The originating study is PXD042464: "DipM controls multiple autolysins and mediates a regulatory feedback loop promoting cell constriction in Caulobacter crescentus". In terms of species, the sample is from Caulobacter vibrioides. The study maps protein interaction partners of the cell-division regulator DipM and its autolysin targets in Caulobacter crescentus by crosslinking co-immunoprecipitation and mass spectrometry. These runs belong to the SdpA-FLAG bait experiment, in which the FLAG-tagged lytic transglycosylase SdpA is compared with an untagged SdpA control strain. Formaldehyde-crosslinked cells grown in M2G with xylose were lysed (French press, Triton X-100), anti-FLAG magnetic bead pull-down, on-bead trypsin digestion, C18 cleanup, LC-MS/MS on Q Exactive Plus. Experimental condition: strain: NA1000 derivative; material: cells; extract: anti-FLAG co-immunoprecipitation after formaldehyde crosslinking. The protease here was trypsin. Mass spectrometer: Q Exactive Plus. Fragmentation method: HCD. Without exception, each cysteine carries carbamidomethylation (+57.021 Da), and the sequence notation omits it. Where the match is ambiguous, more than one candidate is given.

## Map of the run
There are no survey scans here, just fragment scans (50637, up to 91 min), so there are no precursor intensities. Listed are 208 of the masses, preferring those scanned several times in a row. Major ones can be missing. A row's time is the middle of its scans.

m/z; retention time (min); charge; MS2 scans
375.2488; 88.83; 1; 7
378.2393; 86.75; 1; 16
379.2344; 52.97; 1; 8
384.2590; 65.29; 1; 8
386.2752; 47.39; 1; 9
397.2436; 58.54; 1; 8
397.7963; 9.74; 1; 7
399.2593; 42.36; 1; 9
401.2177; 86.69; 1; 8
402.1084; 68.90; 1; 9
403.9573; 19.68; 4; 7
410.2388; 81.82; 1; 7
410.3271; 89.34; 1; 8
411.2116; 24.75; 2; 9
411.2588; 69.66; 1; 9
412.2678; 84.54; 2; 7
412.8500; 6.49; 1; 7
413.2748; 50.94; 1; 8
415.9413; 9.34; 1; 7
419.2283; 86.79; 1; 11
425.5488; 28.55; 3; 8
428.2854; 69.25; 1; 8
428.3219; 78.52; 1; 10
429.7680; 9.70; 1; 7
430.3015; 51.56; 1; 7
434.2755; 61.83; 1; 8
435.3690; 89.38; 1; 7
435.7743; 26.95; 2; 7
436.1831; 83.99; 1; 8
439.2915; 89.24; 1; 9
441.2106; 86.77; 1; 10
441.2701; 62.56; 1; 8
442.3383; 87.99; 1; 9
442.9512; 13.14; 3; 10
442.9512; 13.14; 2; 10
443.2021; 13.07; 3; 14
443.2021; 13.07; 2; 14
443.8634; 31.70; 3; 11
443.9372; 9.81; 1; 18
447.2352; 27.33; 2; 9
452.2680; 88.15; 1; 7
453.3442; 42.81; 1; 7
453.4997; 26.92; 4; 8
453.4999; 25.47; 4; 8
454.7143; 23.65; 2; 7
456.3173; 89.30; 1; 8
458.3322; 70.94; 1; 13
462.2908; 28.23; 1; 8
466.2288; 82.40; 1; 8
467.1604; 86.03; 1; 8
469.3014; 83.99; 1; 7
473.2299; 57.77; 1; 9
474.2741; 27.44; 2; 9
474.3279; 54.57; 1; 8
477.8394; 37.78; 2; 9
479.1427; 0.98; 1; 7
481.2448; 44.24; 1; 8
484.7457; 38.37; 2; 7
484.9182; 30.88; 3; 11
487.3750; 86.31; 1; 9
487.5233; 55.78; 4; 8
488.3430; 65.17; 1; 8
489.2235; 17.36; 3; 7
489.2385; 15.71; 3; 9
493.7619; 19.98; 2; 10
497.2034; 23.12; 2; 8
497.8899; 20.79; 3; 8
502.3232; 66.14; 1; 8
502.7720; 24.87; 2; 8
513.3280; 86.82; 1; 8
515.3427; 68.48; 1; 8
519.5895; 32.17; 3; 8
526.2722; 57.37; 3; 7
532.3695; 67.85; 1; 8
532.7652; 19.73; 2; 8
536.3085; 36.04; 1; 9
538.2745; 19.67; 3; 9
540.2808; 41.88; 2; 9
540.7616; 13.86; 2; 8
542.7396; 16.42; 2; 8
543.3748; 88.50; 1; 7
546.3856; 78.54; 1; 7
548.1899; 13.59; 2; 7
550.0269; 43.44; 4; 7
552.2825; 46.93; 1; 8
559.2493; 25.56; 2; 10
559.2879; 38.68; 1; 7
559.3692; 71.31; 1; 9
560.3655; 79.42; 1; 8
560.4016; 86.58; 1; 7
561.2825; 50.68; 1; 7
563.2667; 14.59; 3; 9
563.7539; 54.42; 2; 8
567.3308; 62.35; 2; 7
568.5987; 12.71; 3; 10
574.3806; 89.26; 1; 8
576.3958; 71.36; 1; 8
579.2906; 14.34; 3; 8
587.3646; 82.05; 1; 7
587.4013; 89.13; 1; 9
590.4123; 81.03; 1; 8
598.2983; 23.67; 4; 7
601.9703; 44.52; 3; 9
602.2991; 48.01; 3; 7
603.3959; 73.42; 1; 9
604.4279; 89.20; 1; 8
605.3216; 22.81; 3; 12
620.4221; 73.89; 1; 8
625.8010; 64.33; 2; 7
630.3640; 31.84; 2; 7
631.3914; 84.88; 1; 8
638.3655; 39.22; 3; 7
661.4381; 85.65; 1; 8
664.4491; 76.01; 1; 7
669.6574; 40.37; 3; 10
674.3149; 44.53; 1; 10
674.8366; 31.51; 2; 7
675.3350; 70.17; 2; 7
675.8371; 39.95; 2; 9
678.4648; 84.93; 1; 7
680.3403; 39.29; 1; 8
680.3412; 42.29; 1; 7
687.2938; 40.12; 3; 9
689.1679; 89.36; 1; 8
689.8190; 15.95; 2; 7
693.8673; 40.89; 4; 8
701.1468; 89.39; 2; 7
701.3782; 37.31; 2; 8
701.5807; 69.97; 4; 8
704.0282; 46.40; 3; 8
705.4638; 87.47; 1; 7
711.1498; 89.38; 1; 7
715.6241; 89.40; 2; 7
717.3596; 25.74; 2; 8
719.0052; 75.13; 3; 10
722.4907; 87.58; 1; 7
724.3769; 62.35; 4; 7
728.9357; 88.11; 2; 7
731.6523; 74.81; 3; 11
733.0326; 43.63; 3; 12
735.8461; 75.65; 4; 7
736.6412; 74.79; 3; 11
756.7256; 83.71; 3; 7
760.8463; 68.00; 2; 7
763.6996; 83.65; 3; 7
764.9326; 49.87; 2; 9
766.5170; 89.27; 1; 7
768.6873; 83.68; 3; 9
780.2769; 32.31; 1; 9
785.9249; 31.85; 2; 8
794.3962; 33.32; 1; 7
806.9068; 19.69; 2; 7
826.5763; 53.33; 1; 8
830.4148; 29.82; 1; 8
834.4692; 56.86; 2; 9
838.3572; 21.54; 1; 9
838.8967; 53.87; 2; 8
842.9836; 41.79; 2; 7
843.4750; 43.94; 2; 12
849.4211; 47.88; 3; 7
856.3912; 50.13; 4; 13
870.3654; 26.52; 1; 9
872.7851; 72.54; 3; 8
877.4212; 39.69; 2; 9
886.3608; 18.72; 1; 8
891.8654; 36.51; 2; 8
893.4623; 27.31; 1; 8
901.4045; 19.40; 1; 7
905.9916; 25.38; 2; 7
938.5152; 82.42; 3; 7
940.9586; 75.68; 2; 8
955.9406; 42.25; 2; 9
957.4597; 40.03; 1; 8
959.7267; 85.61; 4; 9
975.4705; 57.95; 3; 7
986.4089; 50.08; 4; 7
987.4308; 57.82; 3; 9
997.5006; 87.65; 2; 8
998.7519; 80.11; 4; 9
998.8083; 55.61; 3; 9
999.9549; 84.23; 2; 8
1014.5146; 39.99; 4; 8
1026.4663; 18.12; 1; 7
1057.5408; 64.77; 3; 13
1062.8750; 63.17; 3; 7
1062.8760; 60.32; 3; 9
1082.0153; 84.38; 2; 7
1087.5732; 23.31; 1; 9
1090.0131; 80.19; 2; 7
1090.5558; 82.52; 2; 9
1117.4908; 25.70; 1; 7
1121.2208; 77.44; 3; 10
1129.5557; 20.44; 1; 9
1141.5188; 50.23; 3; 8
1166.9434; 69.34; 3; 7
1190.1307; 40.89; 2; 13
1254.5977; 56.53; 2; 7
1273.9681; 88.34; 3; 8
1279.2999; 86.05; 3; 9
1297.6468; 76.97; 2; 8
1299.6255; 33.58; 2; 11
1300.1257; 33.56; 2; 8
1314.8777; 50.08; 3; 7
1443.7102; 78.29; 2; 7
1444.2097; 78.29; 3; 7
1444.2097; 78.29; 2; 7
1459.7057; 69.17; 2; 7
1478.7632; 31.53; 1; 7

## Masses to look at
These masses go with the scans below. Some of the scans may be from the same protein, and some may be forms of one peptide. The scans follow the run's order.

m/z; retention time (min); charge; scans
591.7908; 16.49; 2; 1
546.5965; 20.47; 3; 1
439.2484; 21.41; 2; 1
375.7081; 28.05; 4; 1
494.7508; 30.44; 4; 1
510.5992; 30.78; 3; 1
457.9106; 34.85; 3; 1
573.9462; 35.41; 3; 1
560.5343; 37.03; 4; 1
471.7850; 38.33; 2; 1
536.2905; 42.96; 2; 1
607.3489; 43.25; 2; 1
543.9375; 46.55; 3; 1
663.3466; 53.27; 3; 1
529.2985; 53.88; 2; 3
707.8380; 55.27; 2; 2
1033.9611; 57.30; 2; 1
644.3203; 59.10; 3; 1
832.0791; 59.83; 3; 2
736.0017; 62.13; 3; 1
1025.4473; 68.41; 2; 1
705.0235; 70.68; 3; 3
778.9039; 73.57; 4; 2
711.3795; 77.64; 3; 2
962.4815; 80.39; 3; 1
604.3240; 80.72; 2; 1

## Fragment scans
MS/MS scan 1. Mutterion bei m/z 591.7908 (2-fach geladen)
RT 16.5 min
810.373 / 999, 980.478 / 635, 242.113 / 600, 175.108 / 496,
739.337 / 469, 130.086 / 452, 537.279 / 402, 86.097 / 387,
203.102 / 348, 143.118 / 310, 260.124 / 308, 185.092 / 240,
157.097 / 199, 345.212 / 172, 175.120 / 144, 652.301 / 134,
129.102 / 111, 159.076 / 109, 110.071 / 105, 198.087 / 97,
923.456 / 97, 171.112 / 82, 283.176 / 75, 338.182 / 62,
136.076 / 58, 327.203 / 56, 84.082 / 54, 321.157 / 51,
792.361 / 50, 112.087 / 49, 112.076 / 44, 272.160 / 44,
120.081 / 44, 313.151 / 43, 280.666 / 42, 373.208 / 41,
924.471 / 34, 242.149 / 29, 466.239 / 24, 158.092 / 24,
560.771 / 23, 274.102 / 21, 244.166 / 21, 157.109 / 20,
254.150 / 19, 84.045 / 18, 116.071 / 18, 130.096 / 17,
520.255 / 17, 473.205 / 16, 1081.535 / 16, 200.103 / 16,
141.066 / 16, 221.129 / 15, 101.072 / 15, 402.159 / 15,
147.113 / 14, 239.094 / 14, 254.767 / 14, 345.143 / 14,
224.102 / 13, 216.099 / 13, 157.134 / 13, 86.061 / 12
Ion assignments: 175.12: y1 +R; 338.18: y2 +Y; 466.24: y3 +Q; 537.28: y4 +A; 652.30: y5 +D; 739.34: y6 +S; 810.37: y7 +A; 923.46: y8 +I; 980.48: y9 +G; 1081.54: y10 +T; 203.10: b2 +TT; 260.12: b3 +G; 373.21: b4 +I; 157.11: y1-H2O; 158.09: y1-NH3; 321.16: y2-NH3; 520.26: y4-NH3; 792.36: y7-H2O; 185.09: b2-H2O; 242.11: b3-H2O; 175.11: a2; 345.21: a4; 141.07: int TG-H2O; 143.12: int GI-CO; 159.08: int TG; 171.11: int GI; 200.10: int AQ; 242.15: int GIA; 254.15: int TGI-H2O; 272.16: int TGI; 274.10: int ASD; 345.14: int ASDA; 402.16: int SDAQ; 84.05: imm Q-NH3; 86.10: imm L/I; 101.07: imm Q; 112.09: imm R-NH3; 136.08: imm Y
Peptide: TTGIASDAQYR
Est. probability: 99%

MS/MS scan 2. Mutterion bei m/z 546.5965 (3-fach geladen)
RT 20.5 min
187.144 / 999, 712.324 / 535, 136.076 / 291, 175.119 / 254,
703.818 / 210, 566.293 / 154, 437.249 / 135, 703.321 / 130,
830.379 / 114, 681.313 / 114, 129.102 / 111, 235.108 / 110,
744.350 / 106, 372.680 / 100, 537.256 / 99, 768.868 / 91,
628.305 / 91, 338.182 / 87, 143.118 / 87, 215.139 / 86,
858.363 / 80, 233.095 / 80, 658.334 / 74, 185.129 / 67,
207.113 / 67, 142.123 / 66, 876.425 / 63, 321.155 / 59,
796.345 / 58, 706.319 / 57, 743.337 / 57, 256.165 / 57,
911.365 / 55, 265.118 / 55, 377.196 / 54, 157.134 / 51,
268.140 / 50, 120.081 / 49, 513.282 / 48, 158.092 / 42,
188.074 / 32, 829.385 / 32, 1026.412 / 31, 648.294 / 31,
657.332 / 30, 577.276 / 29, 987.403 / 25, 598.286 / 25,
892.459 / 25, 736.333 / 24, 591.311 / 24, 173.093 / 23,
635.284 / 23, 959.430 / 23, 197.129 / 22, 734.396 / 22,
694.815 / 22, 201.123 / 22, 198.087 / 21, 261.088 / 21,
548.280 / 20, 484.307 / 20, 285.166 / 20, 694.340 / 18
Ion assignments: 175.12: y1 +R; 338.18: y2 +Y; 437.25: y3 +V; 566.29: y4 +E; 681.31: y5 +D; 796.35: y6 +D; 911.37: y7 +D; 1026.41: y8 +D; 648.29: y10++ +RI; 712.32: y11++ +Q; 768.87: y12++ +I; 215.14: b2 +TI; 158.09: y1-NH3; 321.16: y2-NH3; 548.28: y4-H2O; 703.32: y11-H2O++; 703.82: y11-NH3++; 197.13: b2-H2O; 187.14: a2; 285.17: int QR; 136.08: imm Y
Peptide: TIQRIDDDDEVYR
Est. probability: 99%

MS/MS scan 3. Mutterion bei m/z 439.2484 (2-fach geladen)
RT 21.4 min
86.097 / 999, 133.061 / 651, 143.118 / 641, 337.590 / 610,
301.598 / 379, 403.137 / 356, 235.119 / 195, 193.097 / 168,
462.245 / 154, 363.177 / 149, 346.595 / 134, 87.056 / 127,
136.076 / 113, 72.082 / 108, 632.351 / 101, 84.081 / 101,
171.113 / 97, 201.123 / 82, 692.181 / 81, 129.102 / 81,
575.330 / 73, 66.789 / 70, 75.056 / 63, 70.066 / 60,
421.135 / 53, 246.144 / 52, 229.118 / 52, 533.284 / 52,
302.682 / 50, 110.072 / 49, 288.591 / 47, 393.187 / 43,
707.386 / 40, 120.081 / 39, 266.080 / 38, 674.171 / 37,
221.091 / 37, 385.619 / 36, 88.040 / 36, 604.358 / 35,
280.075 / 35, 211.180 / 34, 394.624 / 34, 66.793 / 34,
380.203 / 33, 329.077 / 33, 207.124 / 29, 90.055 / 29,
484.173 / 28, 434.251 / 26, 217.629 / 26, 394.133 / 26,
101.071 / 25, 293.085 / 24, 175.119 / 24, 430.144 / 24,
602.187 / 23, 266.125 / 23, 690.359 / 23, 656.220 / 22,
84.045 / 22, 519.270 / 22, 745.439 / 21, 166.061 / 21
Ion assignments: 133.06: y1 +N; 246.14: y2 +L; 707.39: y6; 171.11: b2 +GI; 533.28: b5 +PHQ; 632.35: b6 +V; 745.44: b7 +L; 229.12: y2-NH3; 690.36: y6-NH3; 143.12: a2; 604.36: a6; 207.12: int PH-CO; 235.12: int PH; 266.13: int HQ; 363.18: int PHQ; 462.25: int PHQV; 575.33: int PHQVL; 70.07: imm P; 72.08: imm V; 84.05: imm Q-NH3; 86.10: imm L/I; 87.06: imm N; 101.07: imm Q; 110.07: imm H
Peptide: GIPHQVLN
Est. probability: 85%
Not ruled out: another sequence or form (prob. 15%)

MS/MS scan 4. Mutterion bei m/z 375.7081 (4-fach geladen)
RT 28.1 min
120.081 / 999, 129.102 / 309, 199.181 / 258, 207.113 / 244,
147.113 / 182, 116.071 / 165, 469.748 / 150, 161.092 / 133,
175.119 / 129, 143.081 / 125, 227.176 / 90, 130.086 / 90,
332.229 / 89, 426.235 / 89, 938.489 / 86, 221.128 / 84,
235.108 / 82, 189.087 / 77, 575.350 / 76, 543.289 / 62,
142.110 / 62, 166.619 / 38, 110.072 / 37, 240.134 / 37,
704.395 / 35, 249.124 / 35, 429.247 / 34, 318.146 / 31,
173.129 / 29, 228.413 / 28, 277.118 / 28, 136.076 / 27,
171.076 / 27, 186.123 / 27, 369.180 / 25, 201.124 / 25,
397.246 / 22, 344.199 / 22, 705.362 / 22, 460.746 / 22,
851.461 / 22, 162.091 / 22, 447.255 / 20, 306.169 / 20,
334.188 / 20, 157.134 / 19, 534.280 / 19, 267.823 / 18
Ion assignments: 147.11: y1 +K; 332.23: y3 +GK; 166.62: y3++; 447.26: y4 +D; 575.35: y5 +K; 704.40: y6 +E; 851.46: y7 +F; 426.24: y7++; 938.49: y8 +S; 469.75: y8++; 543.29: y9++ +F; 227.18: b2 +LL; 129.10: y1-H2O; 130.09: y1-NH3; 429.25: y4-H2O; 460.75: y8-H2O++; 534.28: y9-H2O++; 397.25: b4-H2O; 199.18: a2; 161.09: int ST-CO; 171.08: int ST-H2O; 173.13: int LS-CO; 186.12: int GK; 189.09: int ST; 201.12: int LS; 207.11: int FS-CO; 221.13: int TF-CO; 235.11: int FS; 249.12: int TF; 277.12: int FE; 120.08: imm F
Peptide: LLSTFSFEKDGKK
Est. probability: 99%

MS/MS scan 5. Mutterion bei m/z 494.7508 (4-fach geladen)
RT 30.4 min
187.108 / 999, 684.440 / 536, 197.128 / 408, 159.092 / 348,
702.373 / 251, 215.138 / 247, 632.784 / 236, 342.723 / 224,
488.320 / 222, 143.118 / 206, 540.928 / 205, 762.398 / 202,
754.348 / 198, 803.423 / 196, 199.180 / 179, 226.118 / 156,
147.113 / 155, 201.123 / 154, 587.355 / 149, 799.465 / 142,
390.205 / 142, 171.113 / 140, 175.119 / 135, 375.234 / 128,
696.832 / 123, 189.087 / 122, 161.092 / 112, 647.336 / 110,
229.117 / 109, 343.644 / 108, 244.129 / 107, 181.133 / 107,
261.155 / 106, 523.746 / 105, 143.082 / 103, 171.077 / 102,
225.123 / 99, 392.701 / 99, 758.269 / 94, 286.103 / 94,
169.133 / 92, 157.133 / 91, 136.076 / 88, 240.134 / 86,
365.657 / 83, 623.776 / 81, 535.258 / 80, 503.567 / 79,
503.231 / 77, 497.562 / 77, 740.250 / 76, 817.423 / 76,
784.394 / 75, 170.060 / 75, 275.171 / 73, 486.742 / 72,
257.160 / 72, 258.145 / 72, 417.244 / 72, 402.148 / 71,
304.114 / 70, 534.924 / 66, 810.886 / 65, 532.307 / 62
Ion assignments: 147.11: y1 +K; 275.17: y2 +Q; 532.31: y4 +EK; 647.34: y5 +D; 784.39: y6 +H; 392.70: y6++; 523.75: y8++ +FD; 632.78: y10++ +SM; 696.83: y11++ +K; 754.35: y12++ +D; 503.23: y12+++; 810.89: y13++ +L; 540.93: y13+++; 257.16: y2-H2O; 258.15: y2-NH3; 623.78: y10-H2O++; 225.12: b2-H2O; 215.14: a2; 503.57: y12+++ iso1
Peptide: ELILDKSMFDHDEKQK
Est. probability: 99%

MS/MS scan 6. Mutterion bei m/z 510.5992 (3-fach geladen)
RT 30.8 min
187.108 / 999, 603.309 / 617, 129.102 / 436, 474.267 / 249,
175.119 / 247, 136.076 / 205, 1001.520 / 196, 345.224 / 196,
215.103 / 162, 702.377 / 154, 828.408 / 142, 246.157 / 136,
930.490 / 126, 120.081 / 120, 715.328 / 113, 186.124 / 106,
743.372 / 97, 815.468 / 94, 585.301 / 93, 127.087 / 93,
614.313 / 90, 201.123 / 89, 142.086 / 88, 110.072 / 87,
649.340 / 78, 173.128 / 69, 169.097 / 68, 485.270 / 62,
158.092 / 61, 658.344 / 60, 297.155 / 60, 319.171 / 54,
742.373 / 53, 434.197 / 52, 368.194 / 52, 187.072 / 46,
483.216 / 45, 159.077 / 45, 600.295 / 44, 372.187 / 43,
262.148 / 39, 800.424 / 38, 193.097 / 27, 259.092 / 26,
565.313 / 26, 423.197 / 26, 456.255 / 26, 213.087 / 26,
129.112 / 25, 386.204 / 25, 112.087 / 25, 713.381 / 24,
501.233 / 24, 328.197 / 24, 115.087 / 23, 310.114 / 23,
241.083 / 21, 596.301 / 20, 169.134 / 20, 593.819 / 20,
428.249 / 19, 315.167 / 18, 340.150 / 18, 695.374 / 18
Ion assignments: 175.12: y1 +R; 246.16: y2 +A; 345.22: y3 +V; 474.27: y4 +E; 603.31: y5 +E; 702.38: y6 +V; 815.47: y7 +L; 930.49: y8 +D; 1001.52: y9 +A; 565.31: y10++ +K; 593.82: y11++ +G; 658.34: y12++ +E; 215.10: b2 +DV; 600.30: b6; 715.33: b7 +D; 828.41: b8 +L; 158.09: y1-NH3; 328.20: y3-NH3; 456.26: y4-H2O; 585.30: y5-H2O; 649.34: y12-H2O++; 187.11: a2; 159.08: int EG-CO; 186.12: int GK; 187.07: int EG; 241.08: int EE-H2O; 259.09: int EE; 297.16: int EGK-H2O; 315.17: int EGK; 372.19: int GKAD; 386.20: int EGKA; 428.25: int KADL; 112.09: imm R-NH3; 129.11: imm R
Peptide: DVEGKADLVEEVAR
Est. probability: 99%
Further peaks fit a co-eluting peptide: GDHLILDADSHASIYDGSR/4 at m/z 511.24, with 262.15: y2; 310.11: b3; 319.17: y3; 423.20: b4; 434.20: y4

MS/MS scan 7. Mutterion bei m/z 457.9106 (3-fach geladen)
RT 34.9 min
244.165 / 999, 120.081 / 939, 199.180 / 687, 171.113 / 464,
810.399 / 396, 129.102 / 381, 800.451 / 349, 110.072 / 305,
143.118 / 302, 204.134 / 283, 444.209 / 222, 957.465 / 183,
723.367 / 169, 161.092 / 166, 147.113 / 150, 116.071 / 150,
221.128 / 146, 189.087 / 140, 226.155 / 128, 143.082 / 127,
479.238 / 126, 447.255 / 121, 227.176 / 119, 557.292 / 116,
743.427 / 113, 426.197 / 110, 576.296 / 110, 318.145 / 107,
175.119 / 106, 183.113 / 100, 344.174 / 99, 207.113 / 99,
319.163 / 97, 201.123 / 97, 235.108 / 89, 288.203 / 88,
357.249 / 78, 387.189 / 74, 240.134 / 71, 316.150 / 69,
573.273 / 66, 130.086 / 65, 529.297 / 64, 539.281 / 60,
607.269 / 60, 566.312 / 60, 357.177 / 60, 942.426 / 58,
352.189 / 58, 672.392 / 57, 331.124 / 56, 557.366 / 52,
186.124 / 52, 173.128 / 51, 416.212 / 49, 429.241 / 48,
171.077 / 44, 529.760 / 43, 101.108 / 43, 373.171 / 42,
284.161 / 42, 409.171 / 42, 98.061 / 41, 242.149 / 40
Compared with scan 4, the neutral mass is about 128.09 Da lighter. Recurring here: scan 4's b2 and y1. Shifted by that mass: scan 4's y3 to 204.13 (y2 here), y4 to 319.16 (y3 here), y5 to 447.26 (y4 here), y6 to 576.30 (y5 here), y7 to 723.37 (y6 here).
Ion assignments: 147.11: y1 +K; 204.13: y2 +G; 319.16: y3 +D; 447.26: y4 +K; 576.30: y5 +E; 723.37: y6 +F; 810.40: y7 +S; 957.47: y8 +F; 479.24: y8++; 529.76: y9++ +T; 573.27: y10++ +S; 227.18: b2 +LL; 129.10: y1-H2O; 130.09: y1-NH3; 186.12: y2-H2O; 429.24: y4-H2O; 199.18: a2; 373.17: int EKD; 101.11: imm K; 120.08: imm F
Peptide: LLSTFSFEKDGK
Est. probability: 99%
Further peaks fit a co-eluting peptide: LGADSLIPK/2 at m/z 457.27, with 171.11: b2; 242.15: b3; 244.17: y2; 357.18: b4; 357.25: y3; 444.21: b5; 557.29: b6; 557.37: y5; 672.39: y6; 743.43: y7; 800.45: y8

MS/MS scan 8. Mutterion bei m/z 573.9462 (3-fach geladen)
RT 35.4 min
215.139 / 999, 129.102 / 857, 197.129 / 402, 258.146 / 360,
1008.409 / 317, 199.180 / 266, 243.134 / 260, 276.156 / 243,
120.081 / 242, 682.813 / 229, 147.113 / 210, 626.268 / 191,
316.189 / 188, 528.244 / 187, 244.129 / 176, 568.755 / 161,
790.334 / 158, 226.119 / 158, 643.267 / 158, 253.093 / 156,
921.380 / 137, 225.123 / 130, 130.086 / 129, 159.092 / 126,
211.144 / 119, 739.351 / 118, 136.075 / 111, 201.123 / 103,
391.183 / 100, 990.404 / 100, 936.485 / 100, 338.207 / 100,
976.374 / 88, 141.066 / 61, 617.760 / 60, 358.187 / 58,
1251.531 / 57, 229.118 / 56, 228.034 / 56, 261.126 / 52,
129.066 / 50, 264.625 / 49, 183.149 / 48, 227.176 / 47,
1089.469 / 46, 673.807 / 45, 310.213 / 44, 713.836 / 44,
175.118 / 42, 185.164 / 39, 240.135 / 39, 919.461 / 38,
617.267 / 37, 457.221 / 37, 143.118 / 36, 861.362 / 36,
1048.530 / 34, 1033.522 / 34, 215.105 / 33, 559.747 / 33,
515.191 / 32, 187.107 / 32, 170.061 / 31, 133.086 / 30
Relative to scan 5, this peptide measures about 256.16 Da lighter. Shared peaks include that scan's y1. Moved by the same mass, divided by the ion's charge: that scan's y4 to 276.16 (y2 here), y5 to 391.18 (y3 here), y6 to 528.24 (y4 here), y6++ to 264.63 (y4++ here), y11++ to 568.76 (y9++ here).
Ion assignments: 147.11: y1 +K; 276.16: y2 +E; 391.18: y3 +D; 528.24: y4 +H; 264.63: y4++; 643.27: y5 +D; 790.33: y6 +F; 921.38: y7 +M; 1008.41: y8 +S; 568.76: y9++ +K; 1251.53: y10 +D; 626.27: y10++; 682.81: y11++ +L; 739.35: y12++ +I; 243.13: b2 +EL; 129.10: y1-H2O; 130.09: y1-NH3; 258.15: y2-H2O; 990.40: y8-H2O; 559.75: y9-H2O++; 617.27: y10-H2O++; 617.76: y10-NH3++; 673.81: y11-H2O++; 225.12: b2-H2O; 338.21: b3-H2O; 713.84: b12-H2O++; 215.14: a2; 199.18: int LI-CO; 201.12: int LD-CO; 227.18: int LI; 229.12: int LD; 244.13: int DK; 253.09: int DH; 515.19: int FDHD; 120.08: imm F
Peptide: ELILDKSMFDHDEK
Est. probability: 99%

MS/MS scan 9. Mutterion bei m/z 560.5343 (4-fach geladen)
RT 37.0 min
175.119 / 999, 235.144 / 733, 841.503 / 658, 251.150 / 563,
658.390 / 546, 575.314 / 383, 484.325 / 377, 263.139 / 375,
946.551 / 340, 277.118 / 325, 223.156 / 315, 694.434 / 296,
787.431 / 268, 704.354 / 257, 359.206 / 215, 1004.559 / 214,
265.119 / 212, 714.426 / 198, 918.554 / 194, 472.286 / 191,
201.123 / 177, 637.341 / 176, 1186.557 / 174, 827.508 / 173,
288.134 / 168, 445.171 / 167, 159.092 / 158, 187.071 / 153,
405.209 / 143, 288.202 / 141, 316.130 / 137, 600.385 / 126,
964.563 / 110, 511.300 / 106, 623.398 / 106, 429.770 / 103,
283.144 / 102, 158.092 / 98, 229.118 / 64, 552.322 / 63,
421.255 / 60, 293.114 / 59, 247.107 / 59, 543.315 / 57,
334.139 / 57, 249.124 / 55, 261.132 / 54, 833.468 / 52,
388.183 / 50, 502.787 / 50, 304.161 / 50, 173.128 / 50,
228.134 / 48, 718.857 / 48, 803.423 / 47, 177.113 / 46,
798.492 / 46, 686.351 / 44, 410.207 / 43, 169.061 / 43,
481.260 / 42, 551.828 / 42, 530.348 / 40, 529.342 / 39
Ion assignments: 175.12: y1 +R; 304.16: y2 +E; 405.21: y3 +T; 575.31: y5 +GL; 704.35: y6 +E; 803.42: y7 +V; 251.15: b2 +HL; 718.86: b12++; 158.09: y1-NH3; 388.18: y3-NH3; 686.35: y6-H2O; 223.16: a2; 159.09: imm W
Peptide: HLPPKAYAEQWDVEGLTER
Est. probability: 90%

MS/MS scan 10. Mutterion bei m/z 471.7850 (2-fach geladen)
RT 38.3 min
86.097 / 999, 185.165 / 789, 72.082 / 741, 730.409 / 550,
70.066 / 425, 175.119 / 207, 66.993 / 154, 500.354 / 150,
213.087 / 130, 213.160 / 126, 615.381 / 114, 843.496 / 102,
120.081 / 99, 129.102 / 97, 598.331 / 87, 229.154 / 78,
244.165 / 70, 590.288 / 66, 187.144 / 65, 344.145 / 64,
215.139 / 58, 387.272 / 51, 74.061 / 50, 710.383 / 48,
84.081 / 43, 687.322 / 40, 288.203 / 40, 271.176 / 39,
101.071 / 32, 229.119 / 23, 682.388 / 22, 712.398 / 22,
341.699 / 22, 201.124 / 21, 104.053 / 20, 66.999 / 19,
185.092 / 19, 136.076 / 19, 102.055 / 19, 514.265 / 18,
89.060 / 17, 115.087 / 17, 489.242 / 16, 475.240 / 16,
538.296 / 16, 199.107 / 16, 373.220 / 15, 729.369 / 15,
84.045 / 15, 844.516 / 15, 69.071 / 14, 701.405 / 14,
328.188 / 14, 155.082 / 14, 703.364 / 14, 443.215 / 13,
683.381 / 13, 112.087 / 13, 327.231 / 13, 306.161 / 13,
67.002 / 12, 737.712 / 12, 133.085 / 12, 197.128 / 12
Ion assignments: 175.12: y1 +R; 288.20: y2 +L; 387.27: y3 +V; 500.35: y4 +L; 615.38: y5 +D; 730.41: y6 +D; 843.50: y7 +I; 213.16: b2 +VI; 328.19: b3 +D; 443.22: b4 +D; 271.18: y2-NH3; 712.40: y6-H2O; 185.17: a2; 201.12: int ID-CO; 229.12: int ID; 344.15: int IDD; 72.08: imm V; 86.10: imm L/I; 112.09: imm R-NH3
Peptide: VIDDLVLR
Est. probability: 99%

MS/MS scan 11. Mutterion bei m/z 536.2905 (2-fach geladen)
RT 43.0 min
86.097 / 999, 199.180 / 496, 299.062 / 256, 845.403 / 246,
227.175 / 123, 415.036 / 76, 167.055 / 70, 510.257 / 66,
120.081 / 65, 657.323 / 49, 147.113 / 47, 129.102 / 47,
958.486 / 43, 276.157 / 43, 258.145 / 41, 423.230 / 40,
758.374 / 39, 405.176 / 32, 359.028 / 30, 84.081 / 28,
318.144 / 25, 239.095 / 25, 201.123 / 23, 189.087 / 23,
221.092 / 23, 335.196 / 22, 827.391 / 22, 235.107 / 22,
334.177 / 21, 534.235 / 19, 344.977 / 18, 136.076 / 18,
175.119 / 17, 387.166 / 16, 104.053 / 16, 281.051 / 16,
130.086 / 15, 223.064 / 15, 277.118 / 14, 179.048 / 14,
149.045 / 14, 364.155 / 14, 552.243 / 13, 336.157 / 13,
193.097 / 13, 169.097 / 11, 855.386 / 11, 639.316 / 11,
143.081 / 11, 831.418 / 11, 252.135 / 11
Against scan 7, this peptide measures about 300.14 Da lighter. The peaks in common include scan 7's b2 and y1. Shifted by that mass: scan 7's y5 to 276.16 (y2 here), y6 to 423.23 (y3 here), y7 to 510.26 (y4 here), y8 to 657.32 (y5 here).
Ion assignments: 147.11: y1 +K; 276.16: y2 +E; 423.23: y3 +F; 510.26: y4 +S; 657.32: y5 +F; 758.37: y6 +T; 845.40: y7 +S; 958.49: y8 +L; 227.18: b2 +LL; 129.10: y1-H2O; 130.09: y1-NH3; 258.15: y2-H2O; 639.32: y5-H2O; 827.39: y7-H2O; 199.18: a2; 189.09: int ST; 201.12: int LS; 235.11: int FS; 277.12: int FE; 318.14: int STF-H2O; 336.16: int STF; 84.08: imm K-NH3; 86.10: imm L/I; 120.08: imm F
Peptide: LLSTFSFEK
Est. probability: 99%

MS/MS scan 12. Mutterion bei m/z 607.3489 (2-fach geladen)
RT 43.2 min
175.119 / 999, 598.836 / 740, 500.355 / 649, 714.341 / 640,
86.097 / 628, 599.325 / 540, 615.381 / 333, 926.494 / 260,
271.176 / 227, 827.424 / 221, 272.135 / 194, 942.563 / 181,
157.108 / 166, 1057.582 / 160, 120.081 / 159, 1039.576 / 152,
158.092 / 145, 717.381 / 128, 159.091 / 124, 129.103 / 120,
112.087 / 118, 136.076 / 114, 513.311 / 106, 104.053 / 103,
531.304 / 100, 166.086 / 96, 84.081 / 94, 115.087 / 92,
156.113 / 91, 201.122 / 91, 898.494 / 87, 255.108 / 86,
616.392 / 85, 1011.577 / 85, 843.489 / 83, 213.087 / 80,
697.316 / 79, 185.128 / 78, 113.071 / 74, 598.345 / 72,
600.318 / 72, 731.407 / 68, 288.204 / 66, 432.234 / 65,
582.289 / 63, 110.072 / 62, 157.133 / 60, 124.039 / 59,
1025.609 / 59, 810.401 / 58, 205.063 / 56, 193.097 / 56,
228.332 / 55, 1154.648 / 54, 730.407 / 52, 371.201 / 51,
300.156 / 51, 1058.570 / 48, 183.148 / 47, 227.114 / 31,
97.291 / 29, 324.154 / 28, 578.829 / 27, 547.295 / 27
Against scan 10, this peptide measures about 271.13 Da heavier. The peaks in common include that scan's y1, y2, y4, y5, y6 and y7. Shifted by that mass: that scan's b4 to 714.34 (b6 here).
Ion assignments: 175.12: y1 +R; 288.20: y2 +L; 500.36: y4 +LV; 615.38: y5 +D; 730.41: y6 +D; 843.49: y7 +I; 942.56: y8 +V; 1057.58: y9 +D; 272.14: b2 +RD; 371.20: b3 +V; 300.16: b5++ +ID; 714.34: b6 +D; 827.42: b7 +L; 926.49: b8 +V; 1039.58: b9 +L; 157.11: y1-H2O; 158.09: y1-NH3; 271.18: y2-NH3; 255.11: b2-NH3; 582.29: b5-NH3; 697.32: b6-NH3; 810.40: b7-NH3; 898.49: a8; 1011.58: a9; 598.35: parent-H2O++; 598.84: parent-NH3++; 86.10: imm L/I; 112.09: imm R-NH3
Peptide: RDVIDDLVLR
Est. probability: 99%

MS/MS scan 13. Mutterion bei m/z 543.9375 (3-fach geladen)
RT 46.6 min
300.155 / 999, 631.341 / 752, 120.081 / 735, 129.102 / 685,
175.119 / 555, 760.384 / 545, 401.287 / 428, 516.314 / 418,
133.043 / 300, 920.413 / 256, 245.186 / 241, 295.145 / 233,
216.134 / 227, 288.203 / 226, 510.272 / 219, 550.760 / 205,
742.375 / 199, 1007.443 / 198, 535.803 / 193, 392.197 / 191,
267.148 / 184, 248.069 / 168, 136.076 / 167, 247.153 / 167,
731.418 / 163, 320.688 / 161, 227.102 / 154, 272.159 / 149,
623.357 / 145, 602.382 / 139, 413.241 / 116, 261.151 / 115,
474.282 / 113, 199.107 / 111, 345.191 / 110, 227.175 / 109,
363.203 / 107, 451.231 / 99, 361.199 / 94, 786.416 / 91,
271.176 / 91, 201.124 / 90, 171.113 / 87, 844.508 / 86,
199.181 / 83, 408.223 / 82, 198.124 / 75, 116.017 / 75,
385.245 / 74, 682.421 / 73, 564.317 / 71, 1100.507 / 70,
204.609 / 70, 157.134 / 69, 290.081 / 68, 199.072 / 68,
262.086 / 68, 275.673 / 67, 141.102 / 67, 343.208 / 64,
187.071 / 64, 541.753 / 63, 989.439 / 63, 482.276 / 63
Ion assignments: 175.12: y1 +R; 288.20: y2 +L; 401.29: y3 +L; 516.31: y4 +D; 631.34: y5 +D; 760.38: y6 +E; 920.41: y7 +C; 1007.44: y8 +S; 216.13: b2 +SK; 363.20: b3 +F; 510.27: b4 +F; 623.36: b5 +L; 271.18: y2-NH3; 742.38: y6-H2O; 989.44: y8-H2O; 198.12: b2-H2O; 199.11: b2-NH3; 345.19: b3-H2O; 482.28: a4; 199.18: int LL-CO; 201.12: int LS; 227.18: int LL; 248.07: int SC; 262.09: int CE-CO; 267.15: int FF-CO; 290.08: int CE; 295.15: int FF; 120.08: imm F; 133.04: imm C(cam)
Peptide: SKFFLSCEDDLLR
Est. probability: 99%

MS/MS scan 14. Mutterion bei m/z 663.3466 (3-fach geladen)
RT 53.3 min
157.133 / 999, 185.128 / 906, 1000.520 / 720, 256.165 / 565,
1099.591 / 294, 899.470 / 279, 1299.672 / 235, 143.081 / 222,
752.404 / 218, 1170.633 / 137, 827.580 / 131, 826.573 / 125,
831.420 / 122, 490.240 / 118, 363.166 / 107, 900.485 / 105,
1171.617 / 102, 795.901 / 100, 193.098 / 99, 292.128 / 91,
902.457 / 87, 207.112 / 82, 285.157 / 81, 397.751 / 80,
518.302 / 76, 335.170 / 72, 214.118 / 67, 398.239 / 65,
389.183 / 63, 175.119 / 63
Ion assignments: 518.30: y4; 752.40: y6 +SF; 899.47: y7 +F; 1000.52: y8 +T; 1099.59: y9 +V; 1170.63: y10 +A; 1299.67: y11 +E; 795.90: y14++ +GYA; 831.42: y15++ +A; 902.46: y17++ +AA; 185.13: b2 +AL; 256.17: b3 +A; 398.24: b5 +AA; 157.13: a2; 143.08: int AA; 214.12: int AAA; 292.13: int AGY; 363.17: int FTN
Peptide: ALAAAGYAEAVTFSFTNRK
Est. probability: 99%

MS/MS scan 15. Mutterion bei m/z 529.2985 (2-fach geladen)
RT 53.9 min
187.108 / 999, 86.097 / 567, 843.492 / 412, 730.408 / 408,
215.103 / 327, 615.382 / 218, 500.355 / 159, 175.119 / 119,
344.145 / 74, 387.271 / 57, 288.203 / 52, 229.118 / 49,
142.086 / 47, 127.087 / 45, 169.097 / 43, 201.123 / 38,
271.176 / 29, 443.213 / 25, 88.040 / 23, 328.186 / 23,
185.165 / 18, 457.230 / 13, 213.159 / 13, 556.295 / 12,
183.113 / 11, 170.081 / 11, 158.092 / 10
Relative to scan 10, this peptide measures about 115.03 Da heavier. Shared peaks include scan 10's y1, y2, y3, y4, y5, y6 and y7. Shifted by that mass: that scan's b2 to 328.19 (b3 here), b3 to 443.21 (b4 here).
Ion assignments: 175.12: y1 +R; 288.20: y2 +L; 387.27: y3 +V; 500.36: y4 +L; 615.38: y5 +D; 730.41: y6 +D; 843.49: y7 +I; 215.10: b2 +DV; 328.19: b3 +I; 443.21: b4 +D; 158.09: y1-NH3; 271.18: y2-NH3; 88.04: a1; 187.11: a2; 185.17: int VI-CO; 201.12: int ID-CO; 213.16: int VI; 229.12: int ID; 344.15: int IDD; 457.23: int IDDL; 86.10: imm L/I
Peptide: DVIDDLVLR
Est. probability: 99%

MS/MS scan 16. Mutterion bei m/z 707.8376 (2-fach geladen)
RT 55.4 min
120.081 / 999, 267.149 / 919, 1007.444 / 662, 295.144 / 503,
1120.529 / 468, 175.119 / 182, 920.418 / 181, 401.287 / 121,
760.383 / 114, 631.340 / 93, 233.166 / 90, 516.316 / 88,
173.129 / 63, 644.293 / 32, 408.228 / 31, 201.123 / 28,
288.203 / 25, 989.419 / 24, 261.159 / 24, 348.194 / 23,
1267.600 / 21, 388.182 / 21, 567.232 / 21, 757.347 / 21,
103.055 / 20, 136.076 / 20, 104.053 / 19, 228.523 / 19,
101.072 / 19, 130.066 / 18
Relative to scan 13, the neutral mass is about 215.13 Da lighter. Recurring here: scan 13's y1, y2, y3, y4, y5, y6, y7 and y8. Moved by the same mass: that scan's b4 to 295.14 (b2 here), b5 to 408.23 (b3 here).
Ion assignments: 175.12: y1 +R; 288.20: y2 +L; 401.29: y3 +L; 516.32: y4 +D; 631.34: y5 +D; 760.38: y6 +E; 920.42: y7 +C; 1007.44: y8 +S; 1120.53: y9 +L; 1267.60: y10 +F; 295.14: b2 +FF; 408.23: b3 +L; 267.15: a2; 173.13: int LS-CO; 201.12: int LS; 233.17: int FL-CO; 261.16: int FL; 348.19: int FLS; 120.08: imm F
Peptide: FFLSCEDDLLR
Est. probability: 99%

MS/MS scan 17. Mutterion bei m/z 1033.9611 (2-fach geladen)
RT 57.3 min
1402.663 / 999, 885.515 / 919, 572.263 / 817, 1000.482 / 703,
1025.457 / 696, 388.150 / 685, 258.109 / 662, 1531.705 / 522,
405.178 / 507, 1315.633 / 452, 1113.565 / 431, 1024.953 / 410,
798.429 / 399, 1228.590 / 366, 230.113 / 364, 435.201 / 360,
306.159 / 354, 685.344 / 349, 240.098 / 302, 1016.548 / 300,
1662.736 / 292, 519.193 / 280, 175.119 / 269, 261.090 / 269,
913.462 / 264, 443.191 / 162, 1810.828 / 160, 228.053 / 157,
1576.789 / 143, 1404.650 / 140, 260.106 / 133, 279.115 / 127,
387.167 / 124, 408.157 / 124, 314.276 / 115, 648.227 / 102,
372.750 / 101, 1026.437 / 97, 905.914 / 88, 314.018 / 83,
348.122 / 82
Ion assignments: 175.12: y1 +R; 306.16: y2 +M; 435.20: y3 +E; 572.26: y4 +H; 685.34: y5 +I; 798.43: y6 +I; 913.46: y7 +D; 1000.48: y8 +S; 1113.57: y9 +L; 1228.59: y10 +D; 1315.63: y11 +S; 1402.66: y12 +S; 1531.71: y13 +E; 1662.74: y14 +M; 258.11: b2 +QE; 405.18: b3 +F; 240.10: b2-H2O; 387.17: b3-H2O; 388.15: b3-NH3; 519.19: b4-NH3; 648.23: b5-NH3; 230.11: a2; 1024.95: parent-H2O++; 1025.46: parent-NH3++; 261.09: int ME; 279.12: int FM; 348.12: int MES; 408.16: int EFM
Peptide: QEFMESSDLSDIIHEMR
Est. probability: 99%

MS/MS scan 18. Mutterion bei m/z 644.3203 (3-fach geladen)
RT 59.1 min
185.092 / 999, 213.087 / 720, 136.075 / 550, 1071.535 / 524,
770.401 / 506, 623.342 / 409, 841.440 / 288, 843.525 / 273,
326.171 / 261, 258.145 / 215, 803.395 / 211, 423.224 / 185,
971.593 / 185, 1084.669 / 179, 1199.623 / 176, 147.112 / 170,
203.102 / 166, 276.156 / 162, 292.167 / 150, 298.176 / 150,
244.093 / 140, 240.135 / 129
Ion assignments: 147.11: y1 +K; 276.16: y2 +E; 423.22: y3 +F; 623.34: y5 +SL; 770.40: y6 +F; 841.44: y7 +A; 1071.54: y9 +TE; 1199.62: y10 +K; 803.40: y13++ +NEY; 213.09: b2 +DP; 326.17: b3 +L; 258.15: y2-H2O; 185.09: a2; 298.18: a3; 244.09: int NE; 292.17: int YK; 136.08: imm Y
Peptide: DPLNEYKTEAFSLFEK
Est. probability: 99%

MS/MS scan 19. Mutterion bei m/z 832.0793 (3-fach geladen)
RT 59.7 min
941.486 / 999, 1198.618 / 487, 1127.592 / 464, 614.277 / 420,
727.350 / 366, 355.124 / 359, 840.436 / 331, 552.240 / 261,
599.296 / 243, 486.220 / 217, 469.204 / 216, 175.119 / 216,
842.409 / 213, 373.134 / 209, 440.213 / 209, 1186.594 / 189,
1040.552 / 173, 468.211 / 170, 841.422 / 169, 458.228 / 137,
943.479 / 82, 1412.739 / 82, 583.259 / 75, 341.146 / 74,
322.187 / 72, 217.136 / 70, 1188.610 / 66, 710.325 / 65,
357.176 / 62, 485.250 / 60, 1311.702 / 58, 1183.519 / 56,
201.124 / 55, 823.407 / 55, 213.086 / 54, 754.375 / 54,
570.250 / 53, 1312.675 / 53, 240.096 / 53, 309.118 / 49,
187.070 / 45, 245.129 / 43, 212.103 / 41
Ion assignments: 175.12: y1 +R; 322.19: y2 +F; 485.25: y3 +Y; 599.30: y4 +N; 727.35: y5 +Q; 840.44: y6 +I; 941.49: y7 +T; 1040.55: y8 +V; 1127.59: y9 +S; 1198.62: y10 +A; 1311.70: y11 +L; 1412.74: y12 +T; 187.07: b2 +EG; 373.13: b4 +AD; 486.22: b5 +I; 614.28: b6 +Q; 1183.52: b11; 710.33: y5-NH3; 823.41: y6-NH3; 240.10: b3-H2O; 355.12: b4-H2O; 468.21: b5-H2O; 458.23: a5; 201.12: int VT; 341.15: int PEN; 357.18: int DIQ; 469.20: int QPEN; 570.25: int PENQT
Peptide: EGADIQPENQTLASVTIQNYFR
Est. probability: 99%

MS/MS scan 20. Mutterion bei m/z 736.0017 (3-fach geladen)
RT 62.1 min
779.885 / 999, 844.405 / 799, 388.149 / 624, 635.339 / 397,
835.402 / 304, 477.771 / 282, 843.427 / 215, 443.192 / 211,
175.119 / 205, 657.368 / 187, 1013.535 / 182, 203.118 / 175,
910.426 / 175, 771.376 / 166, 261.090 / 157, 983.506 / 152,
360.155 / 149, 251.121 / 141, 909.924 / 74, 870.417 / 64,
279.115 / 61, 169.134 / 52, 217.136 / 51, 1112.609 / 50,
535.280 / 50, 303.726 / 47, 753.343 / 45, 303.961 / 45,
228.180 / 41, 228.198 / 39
Ion assignments: 175.12: y1 +R; 477.77: y7++; 535.28: y8++ +D; 635.34: y10++ +LS; 779.89: y13++ +SSD; 844.41: y14++ +E; 909.92: y15++ +M; 388.15: b3 +(-17.03)-QEF; 771.38: y13-NH3++; 835.40: y14-H2O++; 360.16: a3; 251.12: int FM-CO; 261.09: int ME; 279.12: int FM
Peptide: (-17.03)-QEFMESSDLSDIIHEMRR
Est. probability: 90%
Further peaks fit a co-eluting peptide: PLSISENEILVGLGEGPVTQR/3 at m/z 736.73, with 657.37: y6; 843.43: y8; 870.42: b8; 983.51: b9; 1013.54: y10; 1112.61: y11

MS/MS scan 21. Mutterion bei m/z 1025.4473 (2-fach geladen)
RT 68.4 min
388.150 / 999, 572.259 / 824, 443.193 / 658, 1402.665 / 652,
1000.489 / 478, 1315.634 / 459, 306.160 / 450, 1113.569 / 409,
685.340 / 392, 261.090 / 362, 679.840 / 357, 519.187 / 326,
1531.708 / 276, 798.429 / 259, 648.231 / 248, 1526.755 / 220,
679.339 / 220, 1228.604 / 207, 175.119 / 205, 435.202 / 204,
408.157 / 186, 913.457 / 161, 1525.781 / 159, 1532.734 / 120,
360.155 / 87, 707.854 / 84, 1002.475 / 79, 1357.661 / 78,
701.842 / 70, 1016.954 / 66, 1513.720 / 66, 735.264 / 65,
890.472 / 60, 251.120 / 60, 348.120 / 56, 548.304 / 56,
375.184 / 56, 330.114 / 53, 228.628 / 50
Compared with scan 17, this peptide measures about 17.03 Da lighter. Recurring here: that scan's y6, y7, y8, y9, y10, y11, y12 and y13. Moved by the same mass: that scan's b3 to 388.15.
Ion assignments: 175.12: y1 +R; 306.16: y2 +M; 435.20: y3 +E; 572.26: y4 +H; 685.34: y5 +I; 798.43: y6 +I; 913.46: y7 +D; 1000.49: y8 +S; 1113.57: y9 +L; 1228.60: y10 +D; 1315.63: y11 +S; 1402.67: y12 +S; 701.84: y12++; 1531.71: y13 +E; 388.15: b3 +(-17.03)-QEF; 519.19: b4 +M; 648.23: b5 +E; 735.26: b6 +S; 360.16: a3; 261.09: int ME; 330.11: int MES-H2O; 348.12: int MES; 408.16: int EFM
Peptide: (-17.03)-QEFMESSDLSDIIHEMR
Est. probability: 99%

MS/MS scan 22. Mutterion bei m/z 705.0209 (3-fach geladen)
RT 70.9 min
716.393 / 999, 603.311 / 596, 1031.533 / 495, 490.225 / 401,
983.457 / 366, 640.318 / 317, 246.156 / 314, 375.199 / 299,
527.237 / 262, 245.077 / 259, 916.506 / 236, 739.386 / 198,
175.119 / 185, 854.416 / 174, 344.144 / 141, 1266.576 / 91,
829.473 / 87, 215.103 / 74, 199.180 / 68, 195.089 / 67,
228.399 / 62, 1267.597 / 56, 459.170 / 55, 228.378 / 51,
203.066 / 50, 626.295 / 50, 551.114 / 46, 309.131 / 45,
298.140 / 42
Ion assignments: 175.12: y1 +R; 246.16: y2 +A; 375.20: y3 +E; 490.23: y4 +D; 603.31: y5 +I; 716.39: y6 +L; 829.47: y7 +I; 916.51: y8 +S; 1031.53: y9 +D; 195.09: b2 +GH; 309.13: b3 +N; 527.24: b5 +FA; 640.32: b6 +I; 739.39: b7 +V; 854.42: b8 +D; 983.46: b9 +E; 1266.58: b12-H2O; 203.07: int DS; 215.10: int VD; 245.08: int DE; 344.14: int VDE; 459.17: int DEVD
Peptide: GHNFAIVDEVDSILIDEAR
Est. probability: 99%

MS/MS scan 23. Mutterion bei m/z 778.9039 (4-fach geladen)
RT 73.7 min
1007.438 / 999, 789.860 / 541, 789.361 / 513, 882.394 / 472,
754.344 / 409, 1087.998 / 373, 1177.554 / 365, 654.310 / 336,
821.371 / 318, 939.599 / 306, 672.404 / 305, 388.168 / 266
Ion assignments: 821.37: y6; 1007.44: y8 +AD; 1177.55: y10 +GI; 789.36: y14++; 882.39: y15++ +W; 939.60: b9; 789.86: y14++ iso1
Peptide: VKSILGLDLPIAEWAAEEGIADEEMKER
Est. probability: 60%
Not ruled out: another sequence or form (prob. 40%)

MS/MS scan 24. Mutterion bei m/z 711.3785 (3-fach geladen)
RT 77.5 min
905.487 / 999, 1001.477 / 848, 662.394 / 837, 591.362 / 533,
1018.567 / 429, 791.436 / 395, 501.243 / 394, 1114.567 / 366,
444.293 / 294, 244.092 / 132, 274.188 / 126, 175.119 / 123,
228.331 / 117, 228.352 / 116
Ion assignments: 175.12: y1 +R; 274.19: y2 +V; 444.29: y4 +AV; 591.36: y5 +F; 662.39: y6 +A; 791.44: y7 +E; 905.49: y8 +N; 1018.57: y9 +L; 1001.48: b9; 501.24: b9++; 1114.57: b10 +I; 244.09: int NE
Peptide: LEKGETLDDILNEAFAVVR
Est. probability: 99%

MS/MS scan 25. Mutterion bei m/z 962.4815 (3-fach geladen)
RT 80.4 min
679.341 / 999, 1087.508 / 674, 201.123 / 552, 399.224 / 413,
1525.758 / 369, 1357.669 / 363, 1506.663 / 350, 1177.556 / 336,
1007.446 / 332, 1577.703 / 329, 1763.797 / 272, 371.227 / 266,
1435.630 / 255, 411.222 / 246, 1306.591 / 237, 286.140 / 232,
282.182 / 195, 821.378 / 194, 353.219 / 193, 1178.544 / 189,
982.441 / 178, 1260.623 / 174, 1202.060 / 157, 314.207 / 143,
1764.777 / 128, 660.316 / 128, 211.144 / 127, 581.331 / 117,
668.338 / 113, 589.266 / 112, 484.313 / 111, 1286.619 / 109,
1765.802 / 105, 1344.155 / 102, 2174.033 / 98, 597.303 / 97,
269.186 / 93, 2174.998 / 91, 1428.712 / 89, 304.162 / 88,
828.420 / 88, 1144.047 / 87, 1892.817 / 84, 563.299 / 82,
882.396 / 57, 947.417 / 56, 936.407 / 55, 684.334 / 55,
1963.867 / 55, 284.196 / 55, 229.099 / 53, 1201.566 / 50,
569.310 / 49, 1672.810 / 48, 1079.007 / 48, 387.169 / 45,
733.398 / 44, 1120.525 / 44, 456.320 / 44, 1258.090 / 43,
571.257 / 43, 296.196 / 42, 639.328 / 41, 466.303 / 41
Ion assignments: 304.16: y2 +ER; 563.30: y4 +MK; 821.38: y6 +EE; 936.41: y7 +D; 1007.45: y8 +A; 1120.53: y9 +I; 1177.56: y10 +G; 1306.59: y11 +E; 1435.63: y12 +E; 1506.66: y13 +A; 1577.70: y14 +A; 1763.80: y15 +W; 882.40: y15++; 1892.82: y16 +E; 1963.87: y17 +A; 982.44: y17++; 2174.03: y19 +PI; 1087.51: y19++; 1144.05: y20++ +L; 1201.57: y21++ +D; 1258.09: y22++ +L; 1286.62: y23++ +G; 201.12: b2 +SI; 314.21: b3 +L; 371.23: b4 +G; 484.31: b5 +L; 1079.01: y19-NH3++; 296.20: b3-H2O; 353.22: b4-H2O; 466.30: b5-H2O; 581.33: b6-H2O; 456.32: a5; 211.14: int LP; 282.18: int PIA; 284.20: int ILG; 286.14: int GLD; 387.17: int AEW; 399.22: int LGLD; 411.22: int PIAE; 597.30: int PIAEW; 668.34: int PIAEWA
Peptide: SILGLDLPIAEWAAEEGIADEEMKER
Est. probability: 99%
Further peaks fit a co-eluting peptide: GMDTLALPMVANFPAPPTEEASTAIWR/3 at m/z 962.81, with 589.27: b6; 733.40: y6; 1260.62: y11; 1357.67: y12; 1428.71: y13; 1525.76: y14

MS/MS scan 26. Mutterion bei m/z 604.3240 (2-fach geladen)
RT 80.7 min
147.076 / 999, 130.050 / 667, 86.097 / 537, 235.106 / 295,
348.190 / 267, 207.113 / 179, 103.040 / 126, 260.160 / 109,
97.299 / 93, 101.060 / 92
Ion assignments: 147.08: y1 +Q; 260.16: y2 +L; 235.11: b2 +SF; 348.19: b3 +L; 130.05: y1-NH3; 207.11: a2; 86.10: imm L/I
Peptide: SFLLQMIDLQ
Est. probability: 80%
Not ruled out: another sequence or form (prob. 20%)

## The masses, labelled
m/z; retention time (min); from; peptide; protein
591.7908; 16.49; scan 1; TTGIASDAQYR; pheT
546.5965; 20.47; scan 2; TIQRIDDDDEVYR; secA
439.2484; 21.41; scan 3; GIPHQVLN; secA
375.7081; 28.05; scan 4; LLSTFSFEKDGKK; secA
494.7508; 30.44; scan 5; ELILDKSMFDHDEKQK; secA
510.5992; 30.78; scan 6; DVEGKADLVEEVAR; pheT
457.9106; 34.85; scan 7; LLSTFSFEKDGK; secA
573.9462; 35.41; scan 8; ELILDKSMFDHDEK; secA
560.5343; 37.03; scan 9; HLPPKAYAEQWDVEGLTER; secA
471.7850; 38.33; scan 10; VIDDLVLR; secA
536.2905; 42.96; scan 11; LLSTFSFEK; secA
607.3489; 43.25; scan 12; RDVIDDLVLR; secA
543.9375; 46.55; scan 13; SKFFLSCEDDLLR; secA
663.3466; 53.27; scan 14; ALAAAGYAEAVTFSFTNRK; pheT
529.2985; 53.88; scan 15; DVIDDLVLR; secA
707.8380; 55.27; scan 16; FFLSCEDDLLR; secA
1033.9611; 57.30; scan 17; QEFMESSDLSDIIHEMR; secA
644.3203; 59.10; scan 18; DPLNEYKTEAFSLFEK; secA
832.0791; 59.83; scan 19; EGADIQPENQTLASVTIQNYFR; secA
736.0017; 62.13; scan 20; (-17.03)-QEFMESSDLSDIIHEMRR; secA
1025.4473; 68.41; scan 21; (-17.03)-QEFMESSDLSDIIHEMR; secA
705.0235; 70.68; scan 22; GHNFAIVDEVDSILIDEAR; secA
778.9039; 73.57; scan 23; VKSILGLDLPIAEWAAEEGIADEEMKER (uncertain); secA, if the peptide is right
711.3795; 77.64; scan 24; LEKGETLDDILNEAFAVVR; secA
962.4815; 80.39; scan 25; SILGLDLPIAEWAAEEGIADEEMKER; secA
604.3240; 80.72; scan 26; SFLLQMIDLQ (uncertain); secA, if the peptide is right

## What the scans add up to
- Scans 1, 6 and 14: 3 peptides of Phenylalanine--tRNA ligase beta subunit (pheT, Q9A9E5). These scans cover residues 353-363, 455-468 and 504-522 of its 799 residues.
- Scans 2, 3, 4, 5, 7, 8, 9, 10, 11, 12, 13, 15, 16, 17, 18, 19, 20, 21, 22, 24 and 25: 20 peptides of Protein translocase subunit SecA (secA, B8H392). These scans cover residues 53-71, 201-219, 244-259, 351-372, 407-419, 458-470, 473-480, 596-608, 676-721, 724-749 and 809-824 of its 923 residues. Scans 23 and 26 may belong here too.